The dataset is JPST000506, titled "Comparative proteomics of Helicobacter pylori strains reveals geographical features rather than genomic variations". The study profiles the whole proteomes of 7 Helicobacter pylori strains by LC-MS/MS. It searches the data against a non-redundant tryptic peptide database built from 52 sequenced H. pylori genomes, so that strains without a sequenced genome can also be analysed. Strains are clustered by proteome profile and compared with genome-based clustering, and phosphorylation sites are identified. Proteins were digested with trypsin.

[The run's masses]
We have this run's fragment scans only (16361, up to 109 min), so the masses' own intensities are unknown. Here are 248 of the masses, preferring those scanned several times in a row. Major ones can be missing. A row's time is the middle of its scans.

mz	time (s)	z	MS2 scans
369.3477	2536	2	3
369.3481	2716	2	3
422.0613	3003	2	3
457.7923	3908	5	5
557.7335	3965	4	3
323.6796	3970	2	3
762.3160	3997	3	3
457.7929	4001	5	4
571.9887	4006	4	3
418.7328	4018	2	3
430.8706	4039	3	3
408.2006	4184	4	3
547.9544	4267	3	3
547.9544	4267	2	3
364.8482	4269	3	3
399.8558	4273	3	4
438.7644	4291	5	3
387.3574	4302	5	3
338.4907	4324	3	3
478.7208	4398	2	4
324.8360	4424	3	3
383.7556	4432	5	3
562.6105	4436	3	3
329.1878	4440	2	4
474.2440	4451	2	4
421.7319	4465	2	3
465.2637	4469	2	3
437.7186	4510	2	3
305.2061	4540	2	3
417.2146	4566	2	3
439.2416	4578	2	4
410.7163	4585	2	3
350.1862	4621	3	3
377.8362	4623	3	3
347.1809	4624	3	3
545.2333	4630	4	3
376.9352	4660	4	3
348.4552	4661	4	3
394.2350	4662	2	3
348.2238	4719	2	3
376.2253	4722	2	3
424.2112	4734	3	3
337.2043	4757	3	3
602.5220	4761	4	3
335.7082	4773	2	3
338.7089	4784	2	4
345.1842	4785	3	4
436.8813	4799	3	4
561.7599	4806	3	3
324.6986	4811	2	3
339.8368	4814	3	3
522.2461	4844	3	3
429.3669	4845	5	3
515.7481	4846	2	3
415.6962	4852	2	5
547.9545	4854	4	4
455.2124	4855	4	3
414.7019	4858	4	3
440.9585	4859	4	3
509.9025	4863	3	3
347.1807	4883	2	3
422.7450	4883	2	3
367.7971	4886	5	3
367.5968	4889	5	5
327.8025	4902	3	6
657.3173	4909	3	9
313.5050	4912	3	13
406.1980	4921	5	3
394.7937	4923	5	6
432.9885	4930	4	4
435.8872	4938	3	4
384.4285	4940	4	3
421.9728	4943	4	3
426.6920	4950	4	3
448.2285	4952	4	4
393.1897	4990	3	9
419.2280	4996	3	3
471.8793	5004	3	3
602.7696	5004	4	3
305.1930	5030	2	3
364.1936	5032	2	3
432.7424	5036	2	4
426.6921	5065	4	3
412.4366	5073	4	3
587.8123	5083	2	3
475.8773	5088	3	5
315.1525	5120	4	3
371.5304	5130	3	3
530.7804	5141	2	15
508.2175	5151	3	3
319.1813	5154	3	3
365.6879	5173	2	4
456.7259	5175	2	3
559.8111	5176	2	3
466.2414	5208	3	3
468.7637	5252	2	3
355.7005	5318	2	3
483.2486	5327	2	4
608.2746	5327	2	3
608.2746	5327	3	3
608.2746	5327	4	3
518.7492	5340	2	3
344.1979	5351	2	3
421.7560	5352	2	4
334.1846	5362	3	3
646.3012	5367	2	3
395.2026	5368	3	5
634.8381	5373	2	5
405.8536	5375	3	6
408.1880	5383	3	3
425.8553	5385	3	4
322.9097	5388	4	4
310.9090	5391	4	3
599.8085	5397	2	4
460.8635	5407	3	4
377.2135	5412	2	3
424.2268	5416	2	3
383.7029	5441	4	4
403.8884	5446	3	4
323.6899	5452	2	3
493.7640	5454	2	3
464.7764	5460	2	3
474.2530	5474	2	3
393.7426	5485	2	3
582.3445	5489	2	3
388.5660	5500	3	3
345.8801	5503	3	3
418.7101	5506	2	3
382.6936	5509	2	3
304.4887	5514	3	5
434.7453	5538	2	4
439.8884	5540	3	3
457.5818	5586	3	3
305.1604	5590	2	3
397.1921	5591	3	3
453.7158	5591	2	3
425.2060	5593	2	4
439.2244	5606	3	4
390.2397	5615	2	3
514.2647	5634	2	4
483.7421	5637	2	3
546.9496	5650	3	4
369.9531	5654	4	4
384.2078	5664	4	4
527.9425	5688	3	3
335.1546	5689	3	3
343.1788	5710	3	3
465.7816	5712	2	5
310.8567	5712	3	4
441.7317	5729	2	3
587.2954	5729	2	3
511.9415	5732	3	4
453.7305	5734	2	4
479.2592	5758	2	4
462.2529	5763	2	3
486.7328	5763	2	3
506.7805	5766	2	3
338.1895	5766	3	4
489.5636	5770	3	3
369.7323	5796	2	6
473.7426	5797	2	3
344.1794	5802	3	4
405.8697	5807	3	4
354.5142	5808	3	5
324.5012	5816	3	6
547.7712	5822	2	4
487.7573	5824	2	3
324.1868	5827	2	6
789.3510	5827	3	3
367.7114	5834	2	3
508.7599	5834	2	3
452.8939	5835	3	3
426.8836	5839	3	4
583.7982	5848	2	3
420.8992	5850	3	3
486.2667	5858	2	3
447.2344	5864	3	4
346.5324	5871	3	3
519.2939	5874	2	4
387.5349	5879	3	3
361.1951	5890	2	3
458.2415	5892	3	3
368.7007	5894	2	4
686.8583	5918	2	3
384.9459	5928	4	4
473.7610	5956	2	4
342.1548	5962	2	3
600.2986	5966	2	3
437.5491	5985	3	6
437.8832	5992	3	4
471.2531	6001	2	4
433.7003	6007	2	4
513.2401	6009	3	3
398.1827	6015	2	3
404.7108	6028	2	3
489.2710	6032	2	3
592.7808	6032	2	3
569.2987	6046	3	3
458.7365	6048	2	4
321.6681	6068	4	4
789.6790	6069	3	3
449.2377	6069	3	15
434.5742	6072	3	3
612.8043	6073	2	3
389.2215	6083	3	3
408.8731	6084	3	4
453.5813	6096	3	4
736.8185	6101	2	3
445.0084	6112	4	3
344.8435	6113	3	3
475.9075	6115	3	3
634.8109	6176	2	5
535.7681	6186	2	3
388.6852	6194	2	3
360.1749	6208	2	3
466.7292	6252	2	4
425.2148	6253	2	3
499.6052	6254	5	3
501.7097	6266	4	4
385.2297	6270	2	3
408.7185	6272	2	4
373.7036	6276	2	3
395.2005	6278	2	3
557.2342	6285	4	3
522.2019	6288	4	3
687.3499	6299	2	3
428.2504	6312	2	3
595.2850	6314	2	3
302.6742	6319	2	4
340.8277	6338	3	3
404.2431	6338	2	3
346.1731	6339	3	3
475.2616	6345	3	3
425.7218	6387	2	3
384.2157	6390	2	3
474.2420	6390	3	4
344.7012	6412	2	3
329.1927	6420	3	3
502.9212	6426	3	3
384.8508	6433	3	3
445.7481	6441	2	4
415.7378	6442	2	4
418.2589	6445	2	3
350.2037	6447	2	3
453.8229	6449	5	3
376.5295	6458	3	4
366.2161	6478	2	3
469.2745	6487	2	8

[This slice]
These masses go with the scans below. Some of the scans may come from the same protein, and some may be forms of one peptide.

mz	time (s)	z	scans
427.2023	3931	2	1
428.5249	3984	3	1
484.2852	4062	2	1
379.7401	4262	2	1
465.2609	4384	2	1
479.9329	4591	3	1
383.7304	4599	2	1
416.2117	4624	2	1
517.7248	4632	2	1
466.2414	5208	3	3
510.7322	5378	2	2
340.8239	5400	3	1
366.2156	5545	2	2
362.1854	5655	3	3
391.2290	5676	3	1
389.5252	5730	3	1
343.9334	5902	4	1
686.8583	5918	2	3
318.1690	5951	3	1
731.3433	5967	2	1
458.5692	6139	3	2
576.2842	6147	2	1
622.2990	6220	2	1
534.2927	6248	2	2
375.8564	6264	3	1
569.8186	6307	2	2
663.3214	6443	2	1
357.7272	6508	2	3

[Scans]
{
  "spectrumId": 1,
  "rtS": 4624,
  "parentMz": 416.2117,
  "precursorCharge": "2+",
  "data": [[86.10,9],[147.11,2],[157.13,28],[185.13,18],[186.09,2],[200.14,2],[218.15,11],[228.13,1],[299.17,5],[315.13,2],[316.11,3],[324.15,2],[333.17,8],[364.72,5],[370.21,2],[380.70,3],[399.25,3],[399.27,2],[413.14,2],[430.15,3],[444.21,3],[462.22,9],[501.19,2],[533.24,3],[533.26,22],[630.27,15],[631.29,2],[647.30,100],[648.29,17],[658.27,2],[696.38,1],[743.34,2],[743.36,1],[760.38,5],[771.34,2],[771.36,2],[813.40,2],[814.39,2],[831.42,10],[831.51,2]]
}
Interpreted peaks: 147.11 = y1 | 218.15 = y2 | 333.17 = y3 | 462.22 = y4 | 533.26 = y5 | 647.30 = y6 | 324.15 = y6++ | 760.38 = y7 | 380.70 = y7++ | 185.13 = b2 | 299.17 = b3 | 370.21 = b4 | 200.14 = y2-H2O | 444.21 = y4-H2O | 630.27 = y6-NH3 | 743.36 = y7-NH3 | 157.13 = a2 | 831.42 = precursor | 186.09 = internal-NA | 228.13 = internal-LN | 315.13 = internal-NAE | 316.11 = internal-AED | 86.10 = L/I immonium
Ranking:
#1 ALNAEDAK [almost certain]
Source protein: DUF1104 domain-containing protein (HPATCC43504_00918, A0AAD1DAZ3)

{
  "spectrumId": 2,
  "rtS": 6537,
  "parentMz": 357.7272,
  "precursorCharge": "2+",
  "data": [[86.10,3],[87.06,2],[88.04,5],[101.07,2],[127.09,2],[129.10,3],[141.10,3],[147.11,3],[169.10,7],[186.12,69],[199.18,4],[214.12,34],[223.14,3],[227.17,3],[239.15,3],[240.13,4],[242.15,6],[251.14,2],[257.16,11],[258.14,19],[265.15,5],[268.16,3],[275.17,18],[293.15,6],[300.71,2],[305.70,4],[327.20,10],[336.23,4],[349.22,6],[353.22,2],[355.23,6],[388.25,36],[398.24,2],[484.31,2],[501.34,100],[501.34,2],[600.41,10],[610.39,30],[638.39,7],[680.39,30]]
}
Interpreted peaks: 147.11 = y1 | 388.25 = y4 | 501.34 = y5 | 600.41 = y6 | 300.71 = y6++ | 214.12 = b2 | 327.20 = b3 | 129.10 = y1-H2O | 484.31 = y5-NH3 | 186.12 = a2 | 349.22 = precursor-NH3++ | 242.15 = internal-LGA | 355.23 = internal-LGAI
Ranking:
#1 NVLGAIK [about even]
Source protein: L-serine dehydratase (sdaA, Q9ZMU7), if the peptide is right

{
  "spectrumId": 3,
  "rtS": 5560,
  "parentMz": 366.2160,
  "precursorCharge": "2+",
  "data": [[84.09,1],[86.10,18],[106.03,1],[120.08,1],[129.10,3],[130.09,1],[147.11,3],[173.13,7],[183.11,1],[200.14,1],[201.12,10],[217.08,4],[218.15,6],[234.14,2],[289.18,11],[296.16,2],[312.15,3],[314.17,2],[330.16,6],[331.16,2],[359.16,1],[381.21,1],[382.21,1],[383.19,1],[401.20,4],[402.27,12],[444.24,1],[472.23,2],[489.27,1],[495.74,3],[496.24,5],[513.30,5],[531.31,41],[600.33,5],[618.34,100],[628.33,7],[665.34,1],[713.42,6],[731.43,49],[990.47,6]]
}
Interpreted peaks: 147.11 = y1 | 218.15 = y2 | 289.18 = y3 | 402.27 = y4 | 531.31 = y5 | 618.34 = y6 | 201.12 = b2 | 330.16 = b3 | 129.10 = y1-H2O | 130.09 = y1-NH3 | 200.14 = y2-H2O | 513.30 = y5-H2O | 600.33 = y6-H2O | 183.11 = b2-H2O | 312.15 = b3-H2O | 173.13 = a2 | 731.43 = precursor | 217.08 = internal-SE | 296.16 = internal-EIA-H2O | 314.17 = internal-EIA | 401.20 = internal-SEIA
Ranking:
#1 LSEIAAK [almost certain]
Source protein: Citrate synthase (gltA, P56062)

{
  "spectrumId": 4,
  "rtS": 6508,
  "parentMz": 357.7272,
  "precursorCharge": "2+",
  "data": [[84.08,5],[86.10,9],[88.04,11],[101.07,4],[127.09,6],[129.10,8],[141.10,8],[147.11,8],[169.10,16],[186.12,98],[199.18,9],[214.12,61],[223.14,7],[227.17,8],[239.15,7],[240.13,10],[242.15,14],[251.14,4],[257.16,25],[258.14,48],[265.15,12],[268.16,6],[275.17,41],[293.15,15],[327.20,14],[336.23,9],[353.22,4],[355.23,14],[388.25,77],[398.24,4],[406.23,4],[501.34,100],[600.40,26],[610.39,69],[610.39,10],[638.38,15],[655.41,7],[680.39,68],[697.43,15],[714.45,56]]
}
Interpreted peaks: 147.11 = y1 | 388.25 = y4 | 501.34 = y5 | 600.40 = y6 | 214.12 = b2 | 327.20 = b3 | 129.10 = y1-H2O | 186.12 = a2 | 714.45 = precursor | 242.15 = internal-LGA | 355.23 = internal-LGAI
Ranking:
#1 NVLGAIK [about even]
Source protein: L-serine dehydratase (sdaA, Q9ZMU7), if the peptide is right

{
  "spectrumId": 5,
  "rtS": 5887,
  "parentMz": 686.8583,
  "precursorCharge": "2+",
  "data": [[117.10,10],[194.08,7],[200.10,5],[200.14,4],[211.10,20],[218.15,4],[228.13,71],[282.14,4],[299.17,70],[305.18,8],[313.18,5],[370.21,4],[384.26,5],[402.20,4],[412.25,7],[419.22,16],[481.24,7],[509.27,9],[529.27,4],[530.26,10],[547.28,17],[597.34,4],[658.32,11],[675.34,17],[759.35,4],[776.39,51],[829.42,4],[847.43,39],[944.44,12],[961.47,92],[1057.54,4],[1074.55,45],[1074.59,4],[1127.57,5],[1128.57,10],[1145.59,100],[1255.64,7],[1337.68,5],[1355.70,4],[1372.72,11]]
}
Interpreted peaks: 218.15 = y2 | 305.18 = y3 | 419.22 = y4 | 547.28 = y5 | 675.34 = y6 | 776.39 = y7 | 847.43 = y8 | 961.47 = y9 | 481.24 = y9++ | 1074.55 = y10 | 1145.59 = y11 | 228.13 = b2 | 299.17 = b3 | 412.25 = b4 | 597.34 = b6 | 402.20 = y4-NH3 | 529.27 = y5-H2O | 530.26 = y5-NH3 | 658.32 = y6-NH3 | 829.42 = y8-H2O | 944.44 = y9-NH3 | 1127.57 = y11-H2O | 1128.57 = y11-NH3 | 1255.64 = y12-H2O | 211.10 = b2-NH3 | 282.14 = b3-NH3 | 509.27 = b5-NH3 | 200.14 = a2 | 384.26 = a4 | 1372.72 = precursor | 200.10 = internal-QA | 313.18 = internal-QAL | 370.21 = internal-ALNA
Ranking:
#1 VQALNATQQNSAK [almost certain]
Source protein: a variant or close relative of Disulfide isomerase (BB468_05065, A0AB36S394)

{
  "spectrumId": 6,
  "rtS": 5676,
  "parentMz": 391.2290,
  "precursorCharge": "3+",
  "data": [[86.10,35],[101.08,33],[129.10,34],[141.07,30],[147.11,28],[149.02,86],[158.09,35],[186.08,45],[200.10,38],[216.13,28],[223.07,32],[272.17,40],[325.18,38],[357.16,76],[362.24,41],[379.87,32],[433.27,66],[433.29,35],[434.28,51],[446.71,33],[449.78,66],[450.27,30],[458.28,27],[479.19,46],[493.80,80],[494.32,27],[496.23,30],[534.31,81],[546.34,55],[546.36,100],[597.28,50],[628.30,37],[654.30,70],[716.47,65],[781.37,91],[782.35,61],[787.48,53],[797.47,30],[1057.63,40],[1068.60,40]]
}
Interpreted peaks: 147.11 = y1 | 362.24 = y3 | 546.36 = y5 | 716.47 = y7 | 458.28 = y9++ | 493.80 = y10++ | 1057.63 = y11 | 449.78 = y9-NH3++ | 86.10 = L/I immonium
Ranking:
#1 NAAQAGIIASKK [almost certain]
Source protein: Vacuolating cytotoxin autotransporter (vacA, Q9ZHU8)

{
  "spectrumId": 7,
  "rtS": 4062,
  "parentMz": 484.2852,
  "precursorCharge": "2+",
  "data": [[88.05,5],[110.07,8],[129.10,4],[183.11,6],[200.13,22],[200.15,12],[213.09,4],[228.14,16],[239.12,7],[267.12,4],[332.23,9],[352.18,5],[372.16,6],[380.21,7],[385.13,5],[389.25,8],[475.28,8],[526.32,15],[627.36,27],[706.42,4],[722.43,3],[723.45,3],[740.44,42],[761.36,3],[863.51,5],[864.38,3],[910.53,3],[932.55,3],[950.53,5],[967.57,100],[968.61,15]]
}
Interpreted peaks: 332.23 = y2 | 389.25 = y3 | 526.32 = y4 | 627.36 = y5 | 740.44 = y6 | 129.10 = y1-H2O | 722.43 = y6-H2O | 475.28 = precursor-H2O++ | 967.57 = precursor | 380.21 = internal-HGK[+57.0215]
Ranking:
#1 NILTHGK[+57.0215]K [more likely than not]
#2 NILTH[+57.0215]GKK [less likely]
These differ only in where the modification sits.
Source protein: Cbb3-type cytochrome c oxidase subunit CcoP (ccoP, O87196), if the peptide is right

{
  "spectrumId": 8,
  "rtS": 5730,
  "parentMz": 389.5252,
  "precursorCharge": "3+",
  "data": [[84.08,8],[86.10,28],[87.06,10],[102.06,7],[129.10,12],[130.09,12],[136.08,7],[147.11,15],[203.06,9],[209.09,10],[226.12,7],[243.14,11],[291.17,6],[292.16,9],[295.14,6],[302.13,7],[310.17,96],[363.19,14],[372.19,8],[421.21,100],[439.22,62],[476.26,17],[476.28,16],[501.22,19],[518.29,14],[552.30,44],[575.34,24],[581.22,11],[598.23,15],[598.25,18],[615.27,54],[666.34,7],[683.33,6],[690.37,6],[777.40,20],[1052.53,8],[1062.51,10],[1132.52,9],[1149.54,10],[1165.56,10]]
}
Interpreted peaks: 147.11 = y1 | 310.17 = y2 | 439.22 = y3 | 552.30 = y4 | 666.34 = y5 | 1052.53 = y8 | 372.19 = b3 | 501.22 = b4 | 615.27 = b5 | 129.10 = y1-H2O | 130.09 = y1-NH3 | 292.16 = y2-H2O | 421.21 = y3-H2O | 226.12 = b2-NH3 | 598.25 = b5-NH3 | 136.08 = Y immonium
Ranking:
#1 NKEENLEYK [almost certain]
Source protein: PDZ domain-containing protein (F7218_02155, A0A7K1NZ75)

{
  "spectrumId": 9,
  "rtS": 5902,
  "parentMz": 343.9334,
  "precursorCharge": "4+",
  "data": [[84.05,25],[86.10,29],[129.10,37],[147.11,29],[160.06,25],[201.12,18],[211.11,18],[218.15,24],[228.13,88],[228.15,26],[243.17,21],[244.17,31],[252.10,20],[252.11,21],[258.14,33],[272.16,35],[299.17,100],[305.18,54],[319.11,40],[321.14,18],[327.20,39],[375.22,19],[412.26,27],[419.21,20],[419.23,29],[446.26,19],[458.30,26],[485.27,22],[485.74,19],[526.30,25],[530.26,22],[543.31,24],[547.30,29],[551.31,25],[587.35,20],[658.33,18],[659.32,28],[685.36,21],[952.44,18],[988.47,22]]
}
The same neutral mass as scan 5, in a different charge state and at about the same time. Shared peaks include that scan's b2, b3, b4, y2, y3 and y4.
Interpreted peaks: 147.11 = y1 | 218.15 = y2 | 305.18 = y3 | 419.23 = y4 | 228.13 = b2 | 299.17 = b3 | 412.26 = b4 | 526.30 = b5 | 129.10 = y1-H2O | 530.26 = y5-NH3 | 211.11 = b2-NH3
Ranking:
#1 VQALNATQQNSAK [almost certain]
Source protein: a variant or close relative of Disulfide isomerase (BB468_05065, A0AB36S394)

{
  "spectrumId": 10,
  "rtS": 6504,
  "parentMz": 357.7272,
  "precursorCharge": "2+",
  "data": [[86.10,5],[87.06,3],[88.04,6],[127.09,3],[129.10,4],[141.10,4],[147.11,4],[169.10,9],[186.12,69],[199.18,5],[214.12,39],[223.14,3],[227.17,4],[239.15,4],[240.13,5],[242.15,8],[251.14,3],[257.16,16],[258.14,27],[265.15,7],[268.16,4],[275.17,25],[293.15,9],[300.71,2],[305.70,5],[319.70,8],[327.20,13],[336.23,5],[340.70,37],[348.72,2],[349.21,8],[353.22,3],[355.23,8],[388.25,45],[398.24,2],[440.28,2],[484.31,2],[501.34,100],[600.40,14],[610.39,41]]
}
Interpreted peaks: 147.11 = y1 | 388.25 = y4 | 501.34 = y5 | 600.40 = y6 | 300.71 = y6++ | 214.12 = b2 | 327.20 = b3 | 129.10 = y1-H2O | 484.31 = y5-NH3 | 186.12 = a2 | 348.72 = precursor-H2O++ | 349.21 = precursor-NH3++ | 242.15 = internal-LGA | 355.23 = internal-LGAI
Ranking:
#1 NVLGAIK [about even]
Source protein: L-serine dehydratase (sdaA, Q9ZMU7), if the peptide is right

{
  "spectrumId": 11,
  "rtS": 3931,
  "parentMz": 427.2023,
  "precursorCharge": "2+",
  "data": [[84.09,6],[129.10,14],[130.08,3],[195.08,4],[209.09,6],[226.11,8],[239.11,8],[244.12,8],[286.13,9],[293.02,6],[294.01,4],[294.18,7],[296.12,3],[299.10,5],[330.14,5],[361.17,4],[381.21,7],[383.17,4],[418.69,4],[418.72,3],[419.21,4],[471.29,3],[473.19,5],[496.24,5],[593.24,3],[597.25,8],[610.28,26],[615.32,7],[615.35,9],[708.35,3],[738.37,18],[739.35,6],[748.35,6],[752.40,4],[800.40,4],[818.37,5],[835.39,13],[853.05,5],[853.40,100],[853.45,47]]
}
Interpreted peaks: 294.18 = y2 | 381.21 = y3 | 496.24 = y4 | 610.28 = y5 | 738.37 = y6 | 244.12 = b2 | 473.19 = b4 | 593.24 = y5-NH3 | 361.17 = y6-NH3++ | 226.11 = b2-H2O | 418.69 = precursor-NH3++ | 853.40 = precursor
Ranking:
#1 DKNDSFK [almost certain]
Source protein: a variant or close relative of Citrate synthase (gltA, P56062)

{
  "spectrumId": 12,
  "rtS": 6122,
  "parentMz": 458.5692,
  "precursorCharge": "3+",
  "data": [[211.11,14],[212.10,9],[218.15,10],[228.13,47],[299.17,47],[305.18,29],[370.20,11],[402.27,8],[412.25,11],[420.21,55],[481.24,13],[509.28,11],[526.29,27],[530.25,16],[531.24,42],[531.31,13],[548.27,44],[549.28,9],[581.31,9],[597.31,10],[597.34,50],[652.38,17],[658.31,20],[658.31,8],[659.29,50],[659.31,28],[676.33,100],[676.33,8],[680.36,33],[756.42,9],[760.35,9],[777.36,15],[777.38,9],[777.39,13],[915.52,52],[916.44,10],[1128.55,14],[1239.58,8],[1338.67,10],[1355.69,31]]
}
Against scan 9, the neutral mass is about 0.98 Da heavier. The peaks in common include scan 9's b2, b3, b5 and y3. Moved by the same mass: that scan's y4 to 420.21.
Interpreted peaks: 305.18 = y3 | 420.21 = y4 | 548.27 = y5 | 676.33 = y6 | 777.38 = y7 | 228.13 = b2 | 299.17 = b3 | 526.29 = b5 | 597.34 = b6 | 530.25 = y5-H2O | 531.24 = y5-NH3 | 658.31 = y6-H2O | 659.29 = y6-NH3 | 760.35 = y7-NH3 | 1128.55 = y11-H2O | 211.11 = b2-NH3 | 509.28 = b5-NH3 | 680.36 = b7-H2O | 370.20 = internal-ALNA
Ranking:
#1 VQALNATQQN[+0.9840]SAK [almost certain]
Source protein: a variant or close relative of Disulfide isomerase (BB468_05065, A0AB36S394)

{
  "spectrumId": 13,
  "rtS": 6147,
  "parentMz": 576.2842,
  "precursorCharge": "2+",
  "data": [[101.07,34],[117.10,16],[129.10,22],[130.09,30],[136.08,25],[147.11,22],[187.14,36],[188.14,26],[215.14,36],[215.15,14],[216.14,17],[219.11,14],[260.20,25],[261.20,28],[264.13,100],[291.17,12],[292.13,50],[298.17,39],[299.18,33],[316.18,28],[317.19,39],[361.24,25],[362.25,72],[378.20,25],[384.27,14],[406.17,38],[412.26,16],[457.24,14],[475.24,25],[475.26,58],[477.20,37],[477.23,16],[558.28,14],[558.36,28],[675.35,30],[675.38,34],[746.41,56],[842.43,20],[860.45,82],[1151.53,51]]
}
Interpreted peaks: 147.11 = y1 | 291.17 = y3 | 378.20 = y4 | 475.26 = y5 | 746.41 = y8 | 860.45 = y9 | 292.13 = b2 | 406.17 = b3 | 129.10 = y1-H2O | 457.24 = y5-H2O | 558.28 = y6-H2O | 842.43 = y9-H2O | 264.13 = a2 | 136.08 = Y immonium
Ranking:
#1 [+57.0215]-AYNAVTPSSGK [more likely than not]
Source protein: Transcription termination factor Rho (rho, Q9ZLS9), if the peptide is right

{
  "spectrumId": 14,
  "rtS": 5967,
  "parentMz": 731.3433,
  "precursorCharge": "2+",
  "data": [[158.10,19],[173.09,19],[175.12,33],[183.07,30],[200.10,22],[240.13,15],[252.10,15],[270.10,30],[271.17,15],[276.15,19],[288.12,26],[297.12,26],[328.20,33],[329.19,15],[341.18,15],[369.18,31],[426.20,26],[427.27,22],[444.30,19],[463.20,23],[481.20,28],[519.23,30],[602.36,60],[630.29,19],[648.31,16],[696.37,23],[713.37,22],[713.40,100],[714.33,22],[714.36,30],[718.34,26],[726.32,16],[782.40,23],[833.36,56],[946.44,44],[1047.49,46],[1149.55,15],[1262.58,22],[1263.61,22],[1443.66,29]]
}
Interpreted peaks: 276.15 = y2 | 519.23 = y4 | 718.34 = y6 | 833.36 = y7 | 946.44 = y8 | 1047.49 = y9 | 1262.58 = y11 | 200.10 = b2 | 297.12 = b3-NH3 | 726.32 = b7-H2O
Ranking:
#1 QANTTLN[+0.9840]AQNEEK [highly likely]
Source protein: DUF904 domain-containing protein (DD776_02260, A0A3N5C890)

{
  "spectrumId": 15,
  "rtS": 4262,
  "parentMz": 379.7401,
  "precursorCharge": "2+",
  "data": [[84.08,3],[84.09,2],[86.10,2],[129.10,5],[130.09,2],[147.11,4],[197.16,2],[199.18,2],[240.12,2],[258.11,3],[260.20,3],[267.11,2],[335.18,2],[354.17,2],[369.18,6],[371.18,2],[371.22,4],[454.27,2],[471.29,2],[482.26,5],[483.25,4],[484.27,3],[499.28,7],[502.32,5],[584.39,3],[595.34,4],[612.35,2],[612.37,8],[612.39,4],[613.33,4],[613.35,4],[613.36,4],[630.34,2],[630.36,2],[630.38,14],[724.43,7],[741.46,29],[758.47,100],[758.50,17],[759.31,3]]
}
Interpreted peaks: 147.11 = y1 | 260.20 = y2 | 502.32 = y4 | 630.38 = y6 | 499.28 = b5 | 612.37 = b6 | 130.09 = y1-NH3 | 613.35 = y6-NH3 | 482.26 = b5-NH3 | 595.34 = b6-NH3 | 471.29 = a5 | 758.47 = precursor | 86.10 = L/I immonium
Ranking:
#1 KAGIEIK [about even]
Source protein: Uncharacterized protein (AA973_02840, A0A1A9H852), if the peptide is right

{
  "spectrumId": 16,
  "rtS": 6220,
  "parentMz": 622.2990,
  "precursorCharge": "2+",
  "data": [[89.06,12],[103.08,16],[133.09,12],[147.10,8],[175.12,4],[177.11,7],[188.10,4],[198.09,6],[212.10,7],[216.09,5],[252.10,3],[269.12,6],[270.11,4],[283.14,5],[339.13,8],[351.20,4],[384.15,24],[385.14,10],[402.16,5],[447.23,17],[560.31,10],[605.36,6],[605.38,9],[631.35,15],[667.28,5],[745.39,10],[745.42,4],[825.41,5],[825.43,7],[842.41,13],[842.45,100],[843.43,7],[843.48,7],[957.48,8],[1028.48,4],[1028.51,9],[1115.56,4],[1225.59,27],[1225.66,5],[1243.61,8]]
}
Interpreted peaks: 175.12 = y1 | 447.23 = y4 | 560.31 = y5 | 631.35 = y6 | 745.39 = y7 | 842.45 = y8 | 957.48 = y9 | 1028.51 = y10 | 1115.56 = y11 | 216.09 = b2 | 402.16 = b4 | 825.43 = y8-NH3 | 198.09 = b2-H2O | 269.12 = b3-H2O | 270.11 = b3-NH3 | 384.15 = b4-H2O | 385.14 = b4-NH3 | 667.28 = b7-NH3 | 188.10 = a2 | 212.10 = internal-PN | 283.14 = internal-PNA
Ranking:
#1 QSADPNAINSAR [almost certain]
Source protein: a variant or close relative of Outer membrane protein (C2842_00145, A0AAC8MZ80)

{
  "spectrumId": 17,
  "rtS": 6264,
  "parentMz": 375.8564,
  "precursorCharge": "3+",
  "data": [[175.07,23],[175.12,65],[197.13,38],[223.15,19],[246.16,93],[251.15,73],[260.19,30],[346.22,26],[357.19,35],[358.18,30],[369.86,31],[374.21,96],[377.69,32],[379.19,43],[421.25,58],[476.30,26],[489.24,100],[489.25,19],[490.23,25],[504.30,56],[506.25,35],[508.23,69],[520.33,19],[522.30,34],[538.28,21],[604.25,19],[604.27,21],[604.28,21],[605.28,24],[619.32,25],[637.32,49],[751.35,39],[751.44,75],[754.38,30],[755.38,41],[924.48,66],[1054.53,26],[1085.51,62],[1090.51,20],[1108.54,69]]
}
Interpreted peaks: 175.12 = y1 | 246.16 = y2 | 374.21 = y3 | 489.24 = y4 | 604.27 = y5 | 251.15 = b2 | 421.25 = b4 | 522.30 = b5 | 637.32 = b6 | 357.19 = y3-NH3 | 346.22 = b3-H2O | 504.30 = b5-H2O | 619.32 = b6-H2O | 223.15 = a2 | 369.86 = precursor-H2O+++
Ranking:
#1 HLLGTDDQAR [almost certain]
Source protein: ABC transporter permease (HG562_01515, A0AAE7PA84)

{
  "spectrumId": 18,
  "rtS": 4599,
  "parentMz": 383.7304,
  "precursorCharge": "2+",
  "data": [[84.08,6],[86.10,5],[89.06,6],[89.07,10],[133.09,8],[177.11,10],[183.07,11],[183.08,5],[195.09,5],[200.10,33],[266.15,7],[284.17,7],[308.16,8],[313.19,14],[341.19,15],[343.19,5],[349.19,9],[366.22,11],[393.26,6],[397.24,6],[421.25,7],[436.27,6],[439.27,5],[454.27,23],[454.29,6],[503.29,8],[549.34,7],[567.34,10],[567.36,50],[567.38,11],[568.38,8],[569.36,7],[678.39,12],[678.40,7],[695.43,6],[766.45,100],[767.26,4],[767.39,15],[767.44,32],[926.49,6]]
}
Interpreted peaks: 284.17 = y2 | 341.19 = y3 | 454.27 = y4 | 567.36 = y5 | 695.43 = y6 | 200.10 = b2 | 313.19 = b3 | 436.27 = y4-H2O | 678.39 = y6-NH3 | 183.07 = b2-NH3 | 766.45 = precursor | 86.10 = L/I immonium
Ranking:
#1 AQILGHK [almost certain]
Source protein: M3 family oligoendopeptidase (F7218_01730, A0A7K1NZH6)

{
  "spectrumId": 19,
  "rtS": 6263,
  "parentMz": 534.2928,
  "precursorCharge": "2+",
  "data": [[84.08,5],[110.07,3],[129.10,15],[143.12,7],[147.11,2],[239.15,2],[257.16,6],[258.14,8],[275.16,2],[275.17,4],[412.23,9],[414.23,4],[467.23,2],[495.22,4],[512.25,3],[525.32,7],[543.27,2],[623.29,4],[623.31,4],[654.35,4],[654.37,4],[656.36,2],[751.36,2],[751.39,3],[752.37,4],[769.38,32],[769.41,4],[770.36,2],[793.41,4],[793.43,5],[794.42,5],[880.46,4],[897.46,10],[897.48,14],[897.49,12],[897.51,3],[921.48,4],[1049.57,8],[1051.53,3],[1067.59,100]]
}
Interpreted peaks: 147.11 = y1 | 275.17 = y2 | 412.23 = y3 | 525.32 = y4 | 654.35 = y5 | 769.38 = y6 | 897.48 = y7 | 414.23 = b4 | 656.36 = b6 | 793.43 = b7 | 921.48 = b8 | 129.10 = y1-H2O | 257.16 = y2-H2O | 258.14 = y2-NH3 | 751.39 = y6-H2O | 752.37 = y6-NH3 | 880.46 = y7-NH3 | 143.12 = a2 | 1067.59 = precursor | 495.22 = internal-DELH | 110.07 = H immonium
Ranking:
#1 GLKDELHQK [almost certain]
Source protein: Citrate synthase (gltA, P56062)

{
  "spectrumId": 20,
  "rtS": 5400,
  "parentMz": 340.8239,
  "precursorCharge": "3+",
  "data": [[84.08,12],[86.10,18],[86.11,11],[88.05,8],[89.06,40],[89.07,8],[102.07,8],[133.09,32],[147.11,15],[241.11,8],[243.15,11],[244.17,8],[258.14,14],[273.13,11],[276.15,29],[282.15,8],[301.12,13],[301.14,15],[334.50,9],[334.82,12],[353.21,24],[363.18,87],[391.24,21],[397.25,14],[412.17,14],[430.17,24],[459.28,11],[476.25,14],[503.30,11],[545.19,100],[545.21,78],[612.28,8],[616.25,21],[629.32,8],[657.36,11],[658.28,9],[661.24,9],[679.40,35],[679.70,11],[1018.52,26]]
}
Interpreted peaks: 147.11 = y1 | 276.15 = y2 | 363.18 = y3 | 301.12 = b2 | 430.17 = b3 | 545.19 = b4 | 658.28 = b5 | 258.14 = y2-H2O | 273.13 = a2 | 86.10 = L/I immonium
Ranking:
#1 HYEDLSEK [almost certain]
Source protein: M3 family oligoendopeptidase (F7218_01730, A0A7K1NZH6)

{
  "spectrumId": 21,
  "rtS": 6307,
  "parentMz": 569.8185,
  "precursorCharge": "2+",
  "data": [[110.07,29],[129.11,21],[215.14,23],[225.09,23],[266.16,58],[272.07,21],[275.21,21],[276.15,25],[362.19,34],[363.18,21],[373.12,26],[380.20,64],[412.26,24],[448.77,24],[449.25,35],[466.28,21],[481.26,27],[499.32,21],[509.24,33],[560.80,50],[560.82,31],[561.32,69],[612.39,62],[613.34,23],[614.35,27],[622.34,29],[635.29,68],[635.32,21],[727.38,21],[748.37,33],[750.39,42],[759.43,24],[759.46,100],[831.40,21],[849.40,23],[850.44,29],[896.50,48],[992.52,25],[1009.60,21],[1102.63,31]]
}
Interpreted peaks: 275.21 = y2 | 412.26 = y3 | 612.39 = y5 | 759.46 = y6 | 896.50 = y7 | 1009.60 = y8 | 380.20 = b3 | 727.38 = b6 | 992.52 = b8 | 362.19 = b3-H2O | 509.24 = b4-H2O | 622.34 = b5-H2O | 215.14 = a2 | 560.82 = precursor-H2O++ | 561.32 = precursor-NH3++ | 466.28 = internal-LSHK | 110.07 = H immonium
Ranking:
#1 ELHFLSHKK [almost certain]
Source protein: a variant or close relative of Ribosome-binding ATPase YchF (ychF, A0A1Q9J8R5)

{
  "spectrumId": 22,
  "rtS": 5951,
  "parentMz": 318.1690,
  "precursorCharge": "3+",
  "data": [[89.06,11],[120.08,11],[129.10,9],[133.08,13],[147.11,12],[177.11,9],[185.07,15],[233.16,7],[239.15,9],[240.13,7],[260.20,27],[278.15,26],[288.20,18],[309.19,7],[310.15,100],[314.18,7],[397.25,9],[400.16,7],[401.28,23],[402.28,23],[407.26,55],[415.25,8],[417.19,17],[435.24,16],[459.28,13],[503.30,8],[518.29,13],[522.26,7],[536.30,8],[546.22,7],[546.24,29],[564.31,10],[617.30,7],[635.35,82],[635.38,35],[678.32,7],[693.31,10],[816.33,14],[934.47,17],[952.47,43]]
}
Interpreted peaks: 147.11 = y1 | 260.20 = y2 | 407.26 = y3 | 536.30 = y4 | 417.19 = b3 | 546.24 = b4 | 693.31 = b5 | 129.10 = y1-H2O | 518.29 = y4-H2O | 678.32 = y5-H2O | 239.15 = b2-H2O | 240.13 = b2-NH3 | 400.16 = b3-NH3 | 120.08 = F immonium
Ranking:
#1 KQC[+57.0215]EFIK [highly likely]
Source protein: DEAD-box ATP-dependent RNA helicase RhpA (rhpA, O25029)

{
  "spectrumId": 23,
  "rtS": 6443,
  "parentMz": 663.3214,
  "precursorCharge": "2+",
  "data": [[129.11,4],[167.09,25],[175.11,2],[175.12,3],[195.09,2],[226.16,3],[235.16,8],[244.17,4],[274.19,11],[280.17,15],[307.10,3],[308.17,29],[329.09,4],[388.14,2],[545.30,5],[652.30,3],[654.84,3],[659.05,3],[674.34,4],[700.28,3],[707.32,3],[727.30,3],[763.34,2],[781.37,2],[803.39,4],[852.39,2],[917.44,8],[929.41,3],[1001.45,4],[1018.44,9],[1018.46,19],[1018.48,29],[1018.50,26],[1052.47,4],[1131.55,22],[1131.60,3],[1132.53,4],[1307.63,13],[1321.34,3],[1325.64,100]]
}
Interpreted peaks: 274.19 = y2 | 545.30 = y5 | 674.34 = y6 | 803.39 = y7 | 917.44 = y8 | 1018.48 = y9 | 1131.55 = y10 | 308.17 = b2 | 652.30 = b5 | 852.39 = b7 | 1052.47 = b9 | 1001.45 = y9-NH3 | 763.34 = b6-H2O | 167.09 = a1 | 280.17 = a2 | 1325.64 = precursor
Ranking:
#1 H[+57.0215]LTNEEAAEVR [about even]
#2 [+57.0215]-HLTNEEAAEVR [less likely]
These differ only in where the modification sits.
Source protein: Catalase (katA, P77872)

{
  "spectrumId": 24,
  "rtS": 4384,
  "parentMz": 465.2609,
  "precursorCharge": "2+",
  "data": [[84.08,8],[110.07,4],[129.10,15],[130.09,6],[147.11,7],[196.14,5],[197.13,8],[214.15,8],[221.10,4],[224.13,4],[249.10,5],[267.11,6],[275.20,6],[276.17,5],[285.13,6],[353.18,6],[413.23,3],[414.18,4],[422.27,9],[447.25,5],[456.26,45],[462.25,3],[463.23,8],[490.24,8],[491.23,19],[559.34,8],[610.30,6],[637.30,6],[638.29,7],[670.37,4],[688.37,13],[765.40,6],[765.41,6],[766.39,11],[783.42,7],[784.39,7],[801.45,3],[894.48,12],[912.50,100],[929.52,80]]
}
Interpreted peaks: 147.11 = y1 | 275.20 = y2 | 422.27 = y3 | 559.34 = y4 | 688.37 = y5 | 801.45 = y6 | 130.09 = y1-NH3 | 224.13 = b2-H2O | 353.18 = b3-H2O | 490.24 = b4-H2O | 491.23 = b4-NH3 | 637.30 = b5-H2O | 638.29 = b5-NH3 | 765.41 = b6-H2O | 766.39 = b6-NH3 | 214.15 = a2 | 456.26 = precursor-H2O++ | 929.52 = precursor | 413.23 = internal-HFK | 414.18 = internal-EHF
Ranking:
#1 QLEHFKK [almost certain]
Source protein: Catalase (katA, P77872)

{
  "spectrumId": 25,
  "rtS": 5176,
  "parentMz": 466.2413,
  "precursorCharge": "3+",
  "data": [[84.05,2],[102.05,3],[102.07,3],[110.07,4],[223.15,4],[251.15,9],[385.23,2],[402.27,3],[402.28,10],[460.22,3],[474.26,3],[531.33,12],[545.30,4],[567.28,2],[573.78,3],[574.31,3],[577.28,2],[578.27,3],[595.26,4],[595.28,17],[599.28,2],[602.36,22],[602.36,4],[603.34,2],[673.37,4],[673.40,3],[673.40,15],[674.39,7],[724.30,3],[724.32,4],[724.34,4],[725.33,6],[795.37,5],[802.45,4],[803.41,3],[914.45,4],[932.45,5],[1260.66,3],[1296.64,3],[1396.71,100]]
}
Interpreted peaks: 402.28 = y3 | 531.33 = y4 | 602.36 = y5 | 673.40 = y6 | 802.45 = y7 | 251.15 = b2 | 595.28 = b5 | 724.32 = b6 | 795.37 = b7 | 914.45 = y8-NH3 | 577.28 = b5-H2O | 1396.71 = precursor | 110.07 = H immonium
Ranking:
#1 HLTNEEAAEVRK [almost certain]
Source protein: Catalase (katA, P77872)

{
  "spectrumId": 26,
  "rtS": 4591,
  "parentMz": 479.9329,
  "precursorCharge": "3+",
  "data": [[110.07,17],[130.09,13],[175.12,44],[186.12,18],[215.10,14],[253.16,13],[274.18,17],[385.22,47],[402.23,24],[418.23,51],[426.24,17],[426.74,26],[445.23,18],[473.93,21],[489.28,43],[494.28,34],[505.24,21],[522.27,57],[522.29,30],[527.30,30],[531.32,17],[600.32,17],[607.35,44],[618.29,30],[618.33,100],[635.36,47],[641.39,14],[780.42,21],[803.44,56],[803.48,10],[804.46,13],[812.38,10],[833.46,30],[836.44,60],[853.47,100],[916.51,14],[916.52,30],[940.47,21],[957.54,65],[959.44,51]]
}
Interpreted peaks: 175.12 = y1 | 489.28 = y4 | 618.33 = y5 | 803.44 = y6 | 916.52 = y7 | 527.30 = y8++ | 385.22 = b3 | 522.27 = b4 | 635.36 = b5 | 600.32 = y5-H2O | 505.24 = b4-NH3 | 402.23 = b6-NH3++ | 494.28 = a4 | 473.93 = precursor-H2O+++ | 110.07 = H immonium
Ranking:
#1 LRDHLK[+57.0215]ENTVR [about even]
#2 LRDHLKE[+57.0215]NTVR [less likely]
These differ only in where the modification sits.
Source protein: Disulfide isomerase (BB468_05065, A0AB36S394), if the peptide is right

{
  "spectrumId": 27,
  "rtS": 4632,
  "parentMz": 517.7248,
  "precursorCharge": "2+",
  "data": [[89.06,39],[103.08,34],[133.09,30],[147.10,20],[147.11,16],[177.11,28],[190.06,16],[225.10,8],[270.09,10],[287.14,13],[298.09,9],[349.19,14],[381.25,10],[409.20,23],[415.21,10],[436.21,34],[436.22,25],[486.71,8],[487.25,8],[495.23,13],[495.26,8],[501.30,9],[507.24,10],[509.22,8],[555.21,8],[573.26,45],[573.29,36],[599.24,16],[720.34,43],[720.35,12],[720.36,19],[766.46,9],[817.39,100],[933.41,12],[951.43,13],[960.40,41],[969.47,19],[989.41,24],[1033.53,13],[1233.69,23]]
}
Interpreted peaks: 349.19 = y3 | 436.21 = y4 | 287.14 = y5++ | 720.34 = y6 | 817.39 = y7 | 409.20 = y7++ | 599.24 = b4 | 190.06 = a1 | 509.22 = precursor-NH3++
Ranking:
#1 [+57.0215]-C[+57.0215]PFHSSSR [highly likely]
Source protein: Catalase (katA, P77872)

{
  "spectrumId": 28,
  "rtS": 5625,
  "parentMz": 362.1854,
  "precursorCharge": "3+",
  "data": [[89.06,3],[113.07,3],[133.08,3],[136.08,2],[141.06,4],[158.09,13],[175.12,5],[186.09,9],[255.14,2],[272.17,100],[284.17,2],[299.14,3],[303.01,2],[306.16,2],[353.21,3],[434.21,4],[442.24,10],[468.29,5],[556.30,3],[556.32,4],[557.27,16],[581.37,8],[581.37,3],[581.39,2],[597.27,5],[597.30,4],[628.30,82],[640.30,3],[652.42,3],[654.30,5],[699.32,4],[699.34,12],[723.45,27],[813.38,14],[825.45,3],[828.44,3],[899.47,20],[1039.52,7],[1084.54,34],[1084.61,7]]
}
Interpreted peaks: 175.12 = y1 | 272.17 = y2 | 828.44 = y7 | 899.47 = y8 | 186.09 = b2 | 813.38 = b8 | 255.14 = y2-NH3 | 158.09 = a2 | 1084.54 = precursor
Ranking:
#1 [+57.0215]-GAADAVRDPR [less likely]
Source protein: a variant or close relative of Catalase (katA, P77872), if the peptide is right

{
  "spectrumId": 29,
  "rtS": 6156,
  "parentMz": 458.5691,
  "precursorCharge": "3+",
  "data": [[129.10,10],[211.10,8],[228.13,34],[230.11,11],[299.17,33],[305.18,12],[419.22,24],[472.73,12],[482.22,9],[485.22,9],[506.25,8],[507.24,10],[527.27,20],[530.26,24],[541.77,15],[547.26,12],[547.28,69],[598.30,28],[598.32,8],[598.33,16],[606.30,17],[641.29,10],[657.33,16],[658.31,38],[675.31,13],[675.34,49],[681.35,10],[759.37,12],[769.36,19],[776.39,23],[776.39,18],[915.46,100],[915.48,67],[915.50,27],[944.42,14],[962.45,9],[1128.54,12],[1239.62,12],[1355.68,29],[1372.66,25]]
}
The same precursor as scan 12. A modification may sit on another residue here, which would move the fragments between the two sites. Recurring here: scan 12's b2, b3 and y3.
Interpreted peaks: 305.18 = y3 | 419.22 = y4 | 547.28 = y5 | 675.34 = y6 | 776.39 = y7 | 962.45 = y9 | 228.13 = b2 | 299.17 = b3 | 598.32 = b6 | 129.10 = y1-H2O | 530.26 = y5-NH3 | 657.33 = y6-H2O | 658.31 = y6-NH3 | 759.37 = y7-NH3 | 472.73 = y9-H2O++ | 1128.54 = y11-H2O | 681.35 = b7-H2O | 230.11 = internal-TQ
Ranking:
#1 VQALN[+0.9840]ATQQNSAK [highly likely]
Source protein: a variant or close relative of Disulfide isomerase (BB468_05065, A0AB36S394)

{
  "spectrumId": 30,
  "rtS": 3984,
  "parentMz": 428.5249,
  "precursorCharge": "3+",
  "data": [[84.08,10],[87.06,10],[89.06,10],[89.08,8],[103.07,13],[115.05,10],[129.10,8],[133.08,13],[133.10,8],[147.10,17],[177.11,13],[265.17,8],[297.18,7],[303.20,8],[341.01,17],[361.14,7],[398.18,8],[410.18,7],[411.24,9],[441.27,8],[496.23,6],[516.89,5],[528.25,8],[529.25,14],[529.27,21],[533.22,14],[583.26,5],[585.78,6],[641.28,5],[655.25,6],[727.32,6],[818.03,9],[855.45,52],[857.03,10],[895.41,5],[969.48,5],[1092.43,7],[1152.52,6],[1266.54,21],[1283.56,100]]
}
Interpreted peaks: none made
Ranking: unidentified

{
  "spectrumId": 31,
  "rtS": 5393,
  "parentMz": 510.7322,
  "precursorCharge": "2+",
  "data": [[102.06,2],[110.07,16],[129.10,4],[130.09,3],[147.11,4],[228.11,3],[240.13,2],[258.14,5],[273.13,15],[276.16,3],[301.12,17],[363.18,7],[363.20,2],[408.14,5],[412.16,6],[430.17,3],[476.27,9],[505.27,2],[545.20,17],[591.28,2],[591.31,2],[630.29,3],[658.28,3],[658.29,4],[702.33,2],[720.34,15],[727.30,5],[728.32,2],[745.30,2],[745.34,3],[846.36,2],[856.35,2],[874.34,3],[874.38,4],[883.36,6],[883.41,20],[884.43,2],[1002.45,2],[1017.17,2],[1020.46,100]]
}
The same neutral mass as scan 20, at another charge and at about the same time. Recurring here: that scan's b2, b3, b4, b5, y1, y2 and y3.
Interpreted peaks: 147.11 = y1 | 276.16 = y2 | 363.18 = y3 | 476.27 = y4 | 591.31 = y5 | 720.34 = y6 | 883.41 = y7 | 301.12 = b2 | 430.17 = b3 | 545.20 = b4 | 658.28 = b5 | 745.30 = b6 | 874.34 = b7 | 130.09 = y1-NH3 | 258.14 = y2-H2O | 702.33 = y6-H2O | 412.16 = b3-H2O | 727.30 = b6-H2O | 856.35 = b7-H2O | 273.13 = a2 | 408.14 = internal-YED | 110.07 = H immonium
Ranking:
#1 HYEDLSEK [almost certain]
Source protein: M3 family oligoendopeptidase (F7218_01730, A0A7K1NZH6)

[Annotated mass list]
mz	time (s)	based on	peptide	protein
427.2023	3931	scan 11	DKNDSFK	a variant or close relative of gltA
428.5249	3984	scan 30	unknown	-
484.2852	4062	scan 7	NILTHGK[+57.0215]K (uncertain)	ccoP, if the peptide is right
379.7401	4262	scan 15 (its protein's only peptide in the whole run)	KAGIEIK (uncertain)	Uncharacterized protein (A0A1A9H852), if the peptide is right (rests on one peptide)
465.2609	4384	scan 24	QLEHFKK	katA
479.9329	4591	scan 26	LRDHLK[+57.0215]ENTVR (uncertain)	Disulfide isomerase (A0AB36S394), if the peptide is right
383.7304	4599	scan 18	AQILGHK	M3 family oligoendopeptidase (A0A7K1NZH6)
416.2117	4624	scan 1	ALNAEDAK	DUF1104 domain-containing protein (A0AAD1DAZ3)
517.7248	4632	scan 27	[+57.0215]-C[+57.0215]PFHSSSR	katA
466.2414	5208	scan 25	HLTNEEAAEVRK	katA
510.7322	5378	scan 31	HYEDLSEK	M3 family oligoendopeptidase (A0A7K1NZH6)
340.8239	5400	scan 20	HYEDLSEK	M3 family oligoendopeptidase (A0A7K1NZH6)
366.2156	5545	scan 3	LSEIAAK	gltA
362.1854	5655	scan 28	[+57.0215]-GAADAVRDPR (only a guess)	a variant or close relative of katA, if the peptide is right
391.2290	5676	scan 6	NAAQAGIIASKK	vacA
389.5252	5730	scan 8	NKEENLEYK	PDZ domain-containing protein (A0A7K1NZ75)
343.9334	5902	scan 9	VQALNATQQNSAK	a variant or close relative of Disulfide isomerase (A0AB36S394)
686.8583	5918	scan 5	VQALNATQQNSAK	a variant or close relative of Disulfide isomerase (A0AB36S394)
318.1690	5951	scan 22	KQC[+57.0215]EFIK	rhpA
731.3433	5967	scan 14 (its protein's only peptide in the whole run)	QANTTLN[+0.9840]AQNEEK	DUF904 domain-containing protein (A0A3N5C890) (rests on one peptide)
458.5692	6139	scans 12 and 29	VQALNATQQN[+0.9840]SAK	a variant or close relative of Disulfide isomerase (A0AB36S394)
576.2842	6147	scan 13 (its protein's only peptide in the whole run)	[+57.0215]-AYNAVTPSSGK (uncertain)	rho, if the peptide is right (rests on one peptide)
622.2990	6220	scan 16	QSADPNAINSAR	a variant or close relative of Outer membrane protein (A0AAC8MZ80)
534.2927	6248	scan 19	GLKDELHQK	gltA
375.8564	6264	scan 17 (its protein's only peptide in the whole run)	HLLGTDDQAR	ABC transporter permease (A0AAE7PA84) (rests on one peptide)
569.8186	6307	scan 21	ELHFLSHKK	a variant or close relative of ychF
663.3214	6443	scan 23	H[+57.0215]LTNEEAAEVR (site uncertain)	katA
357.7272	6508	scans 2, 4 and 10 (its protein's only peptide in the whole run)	NVLGAIK (only a guess)	sdaA, if the peptide is right (rests on one peptide)

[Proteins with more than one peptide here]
- Scans 3, 11 and 19: 3 peptides of Citrate synthase (gltA, P56062) or of its close relatives.
- Scans 18, 20 and 31: 2 peptides of M3 family oligoendopeptidase (F7218_01730, A0A7K1NZH6). These scans cover residues 54-61 and 271-277 of its 578 residues.
- Scans 23, 24, 25 and 27: 4 peptides of Catalase (katA, P77872). These scans cover residues 225-236, 361-368 and 464-470 of its 505 residues. Scan 28 may belong here too.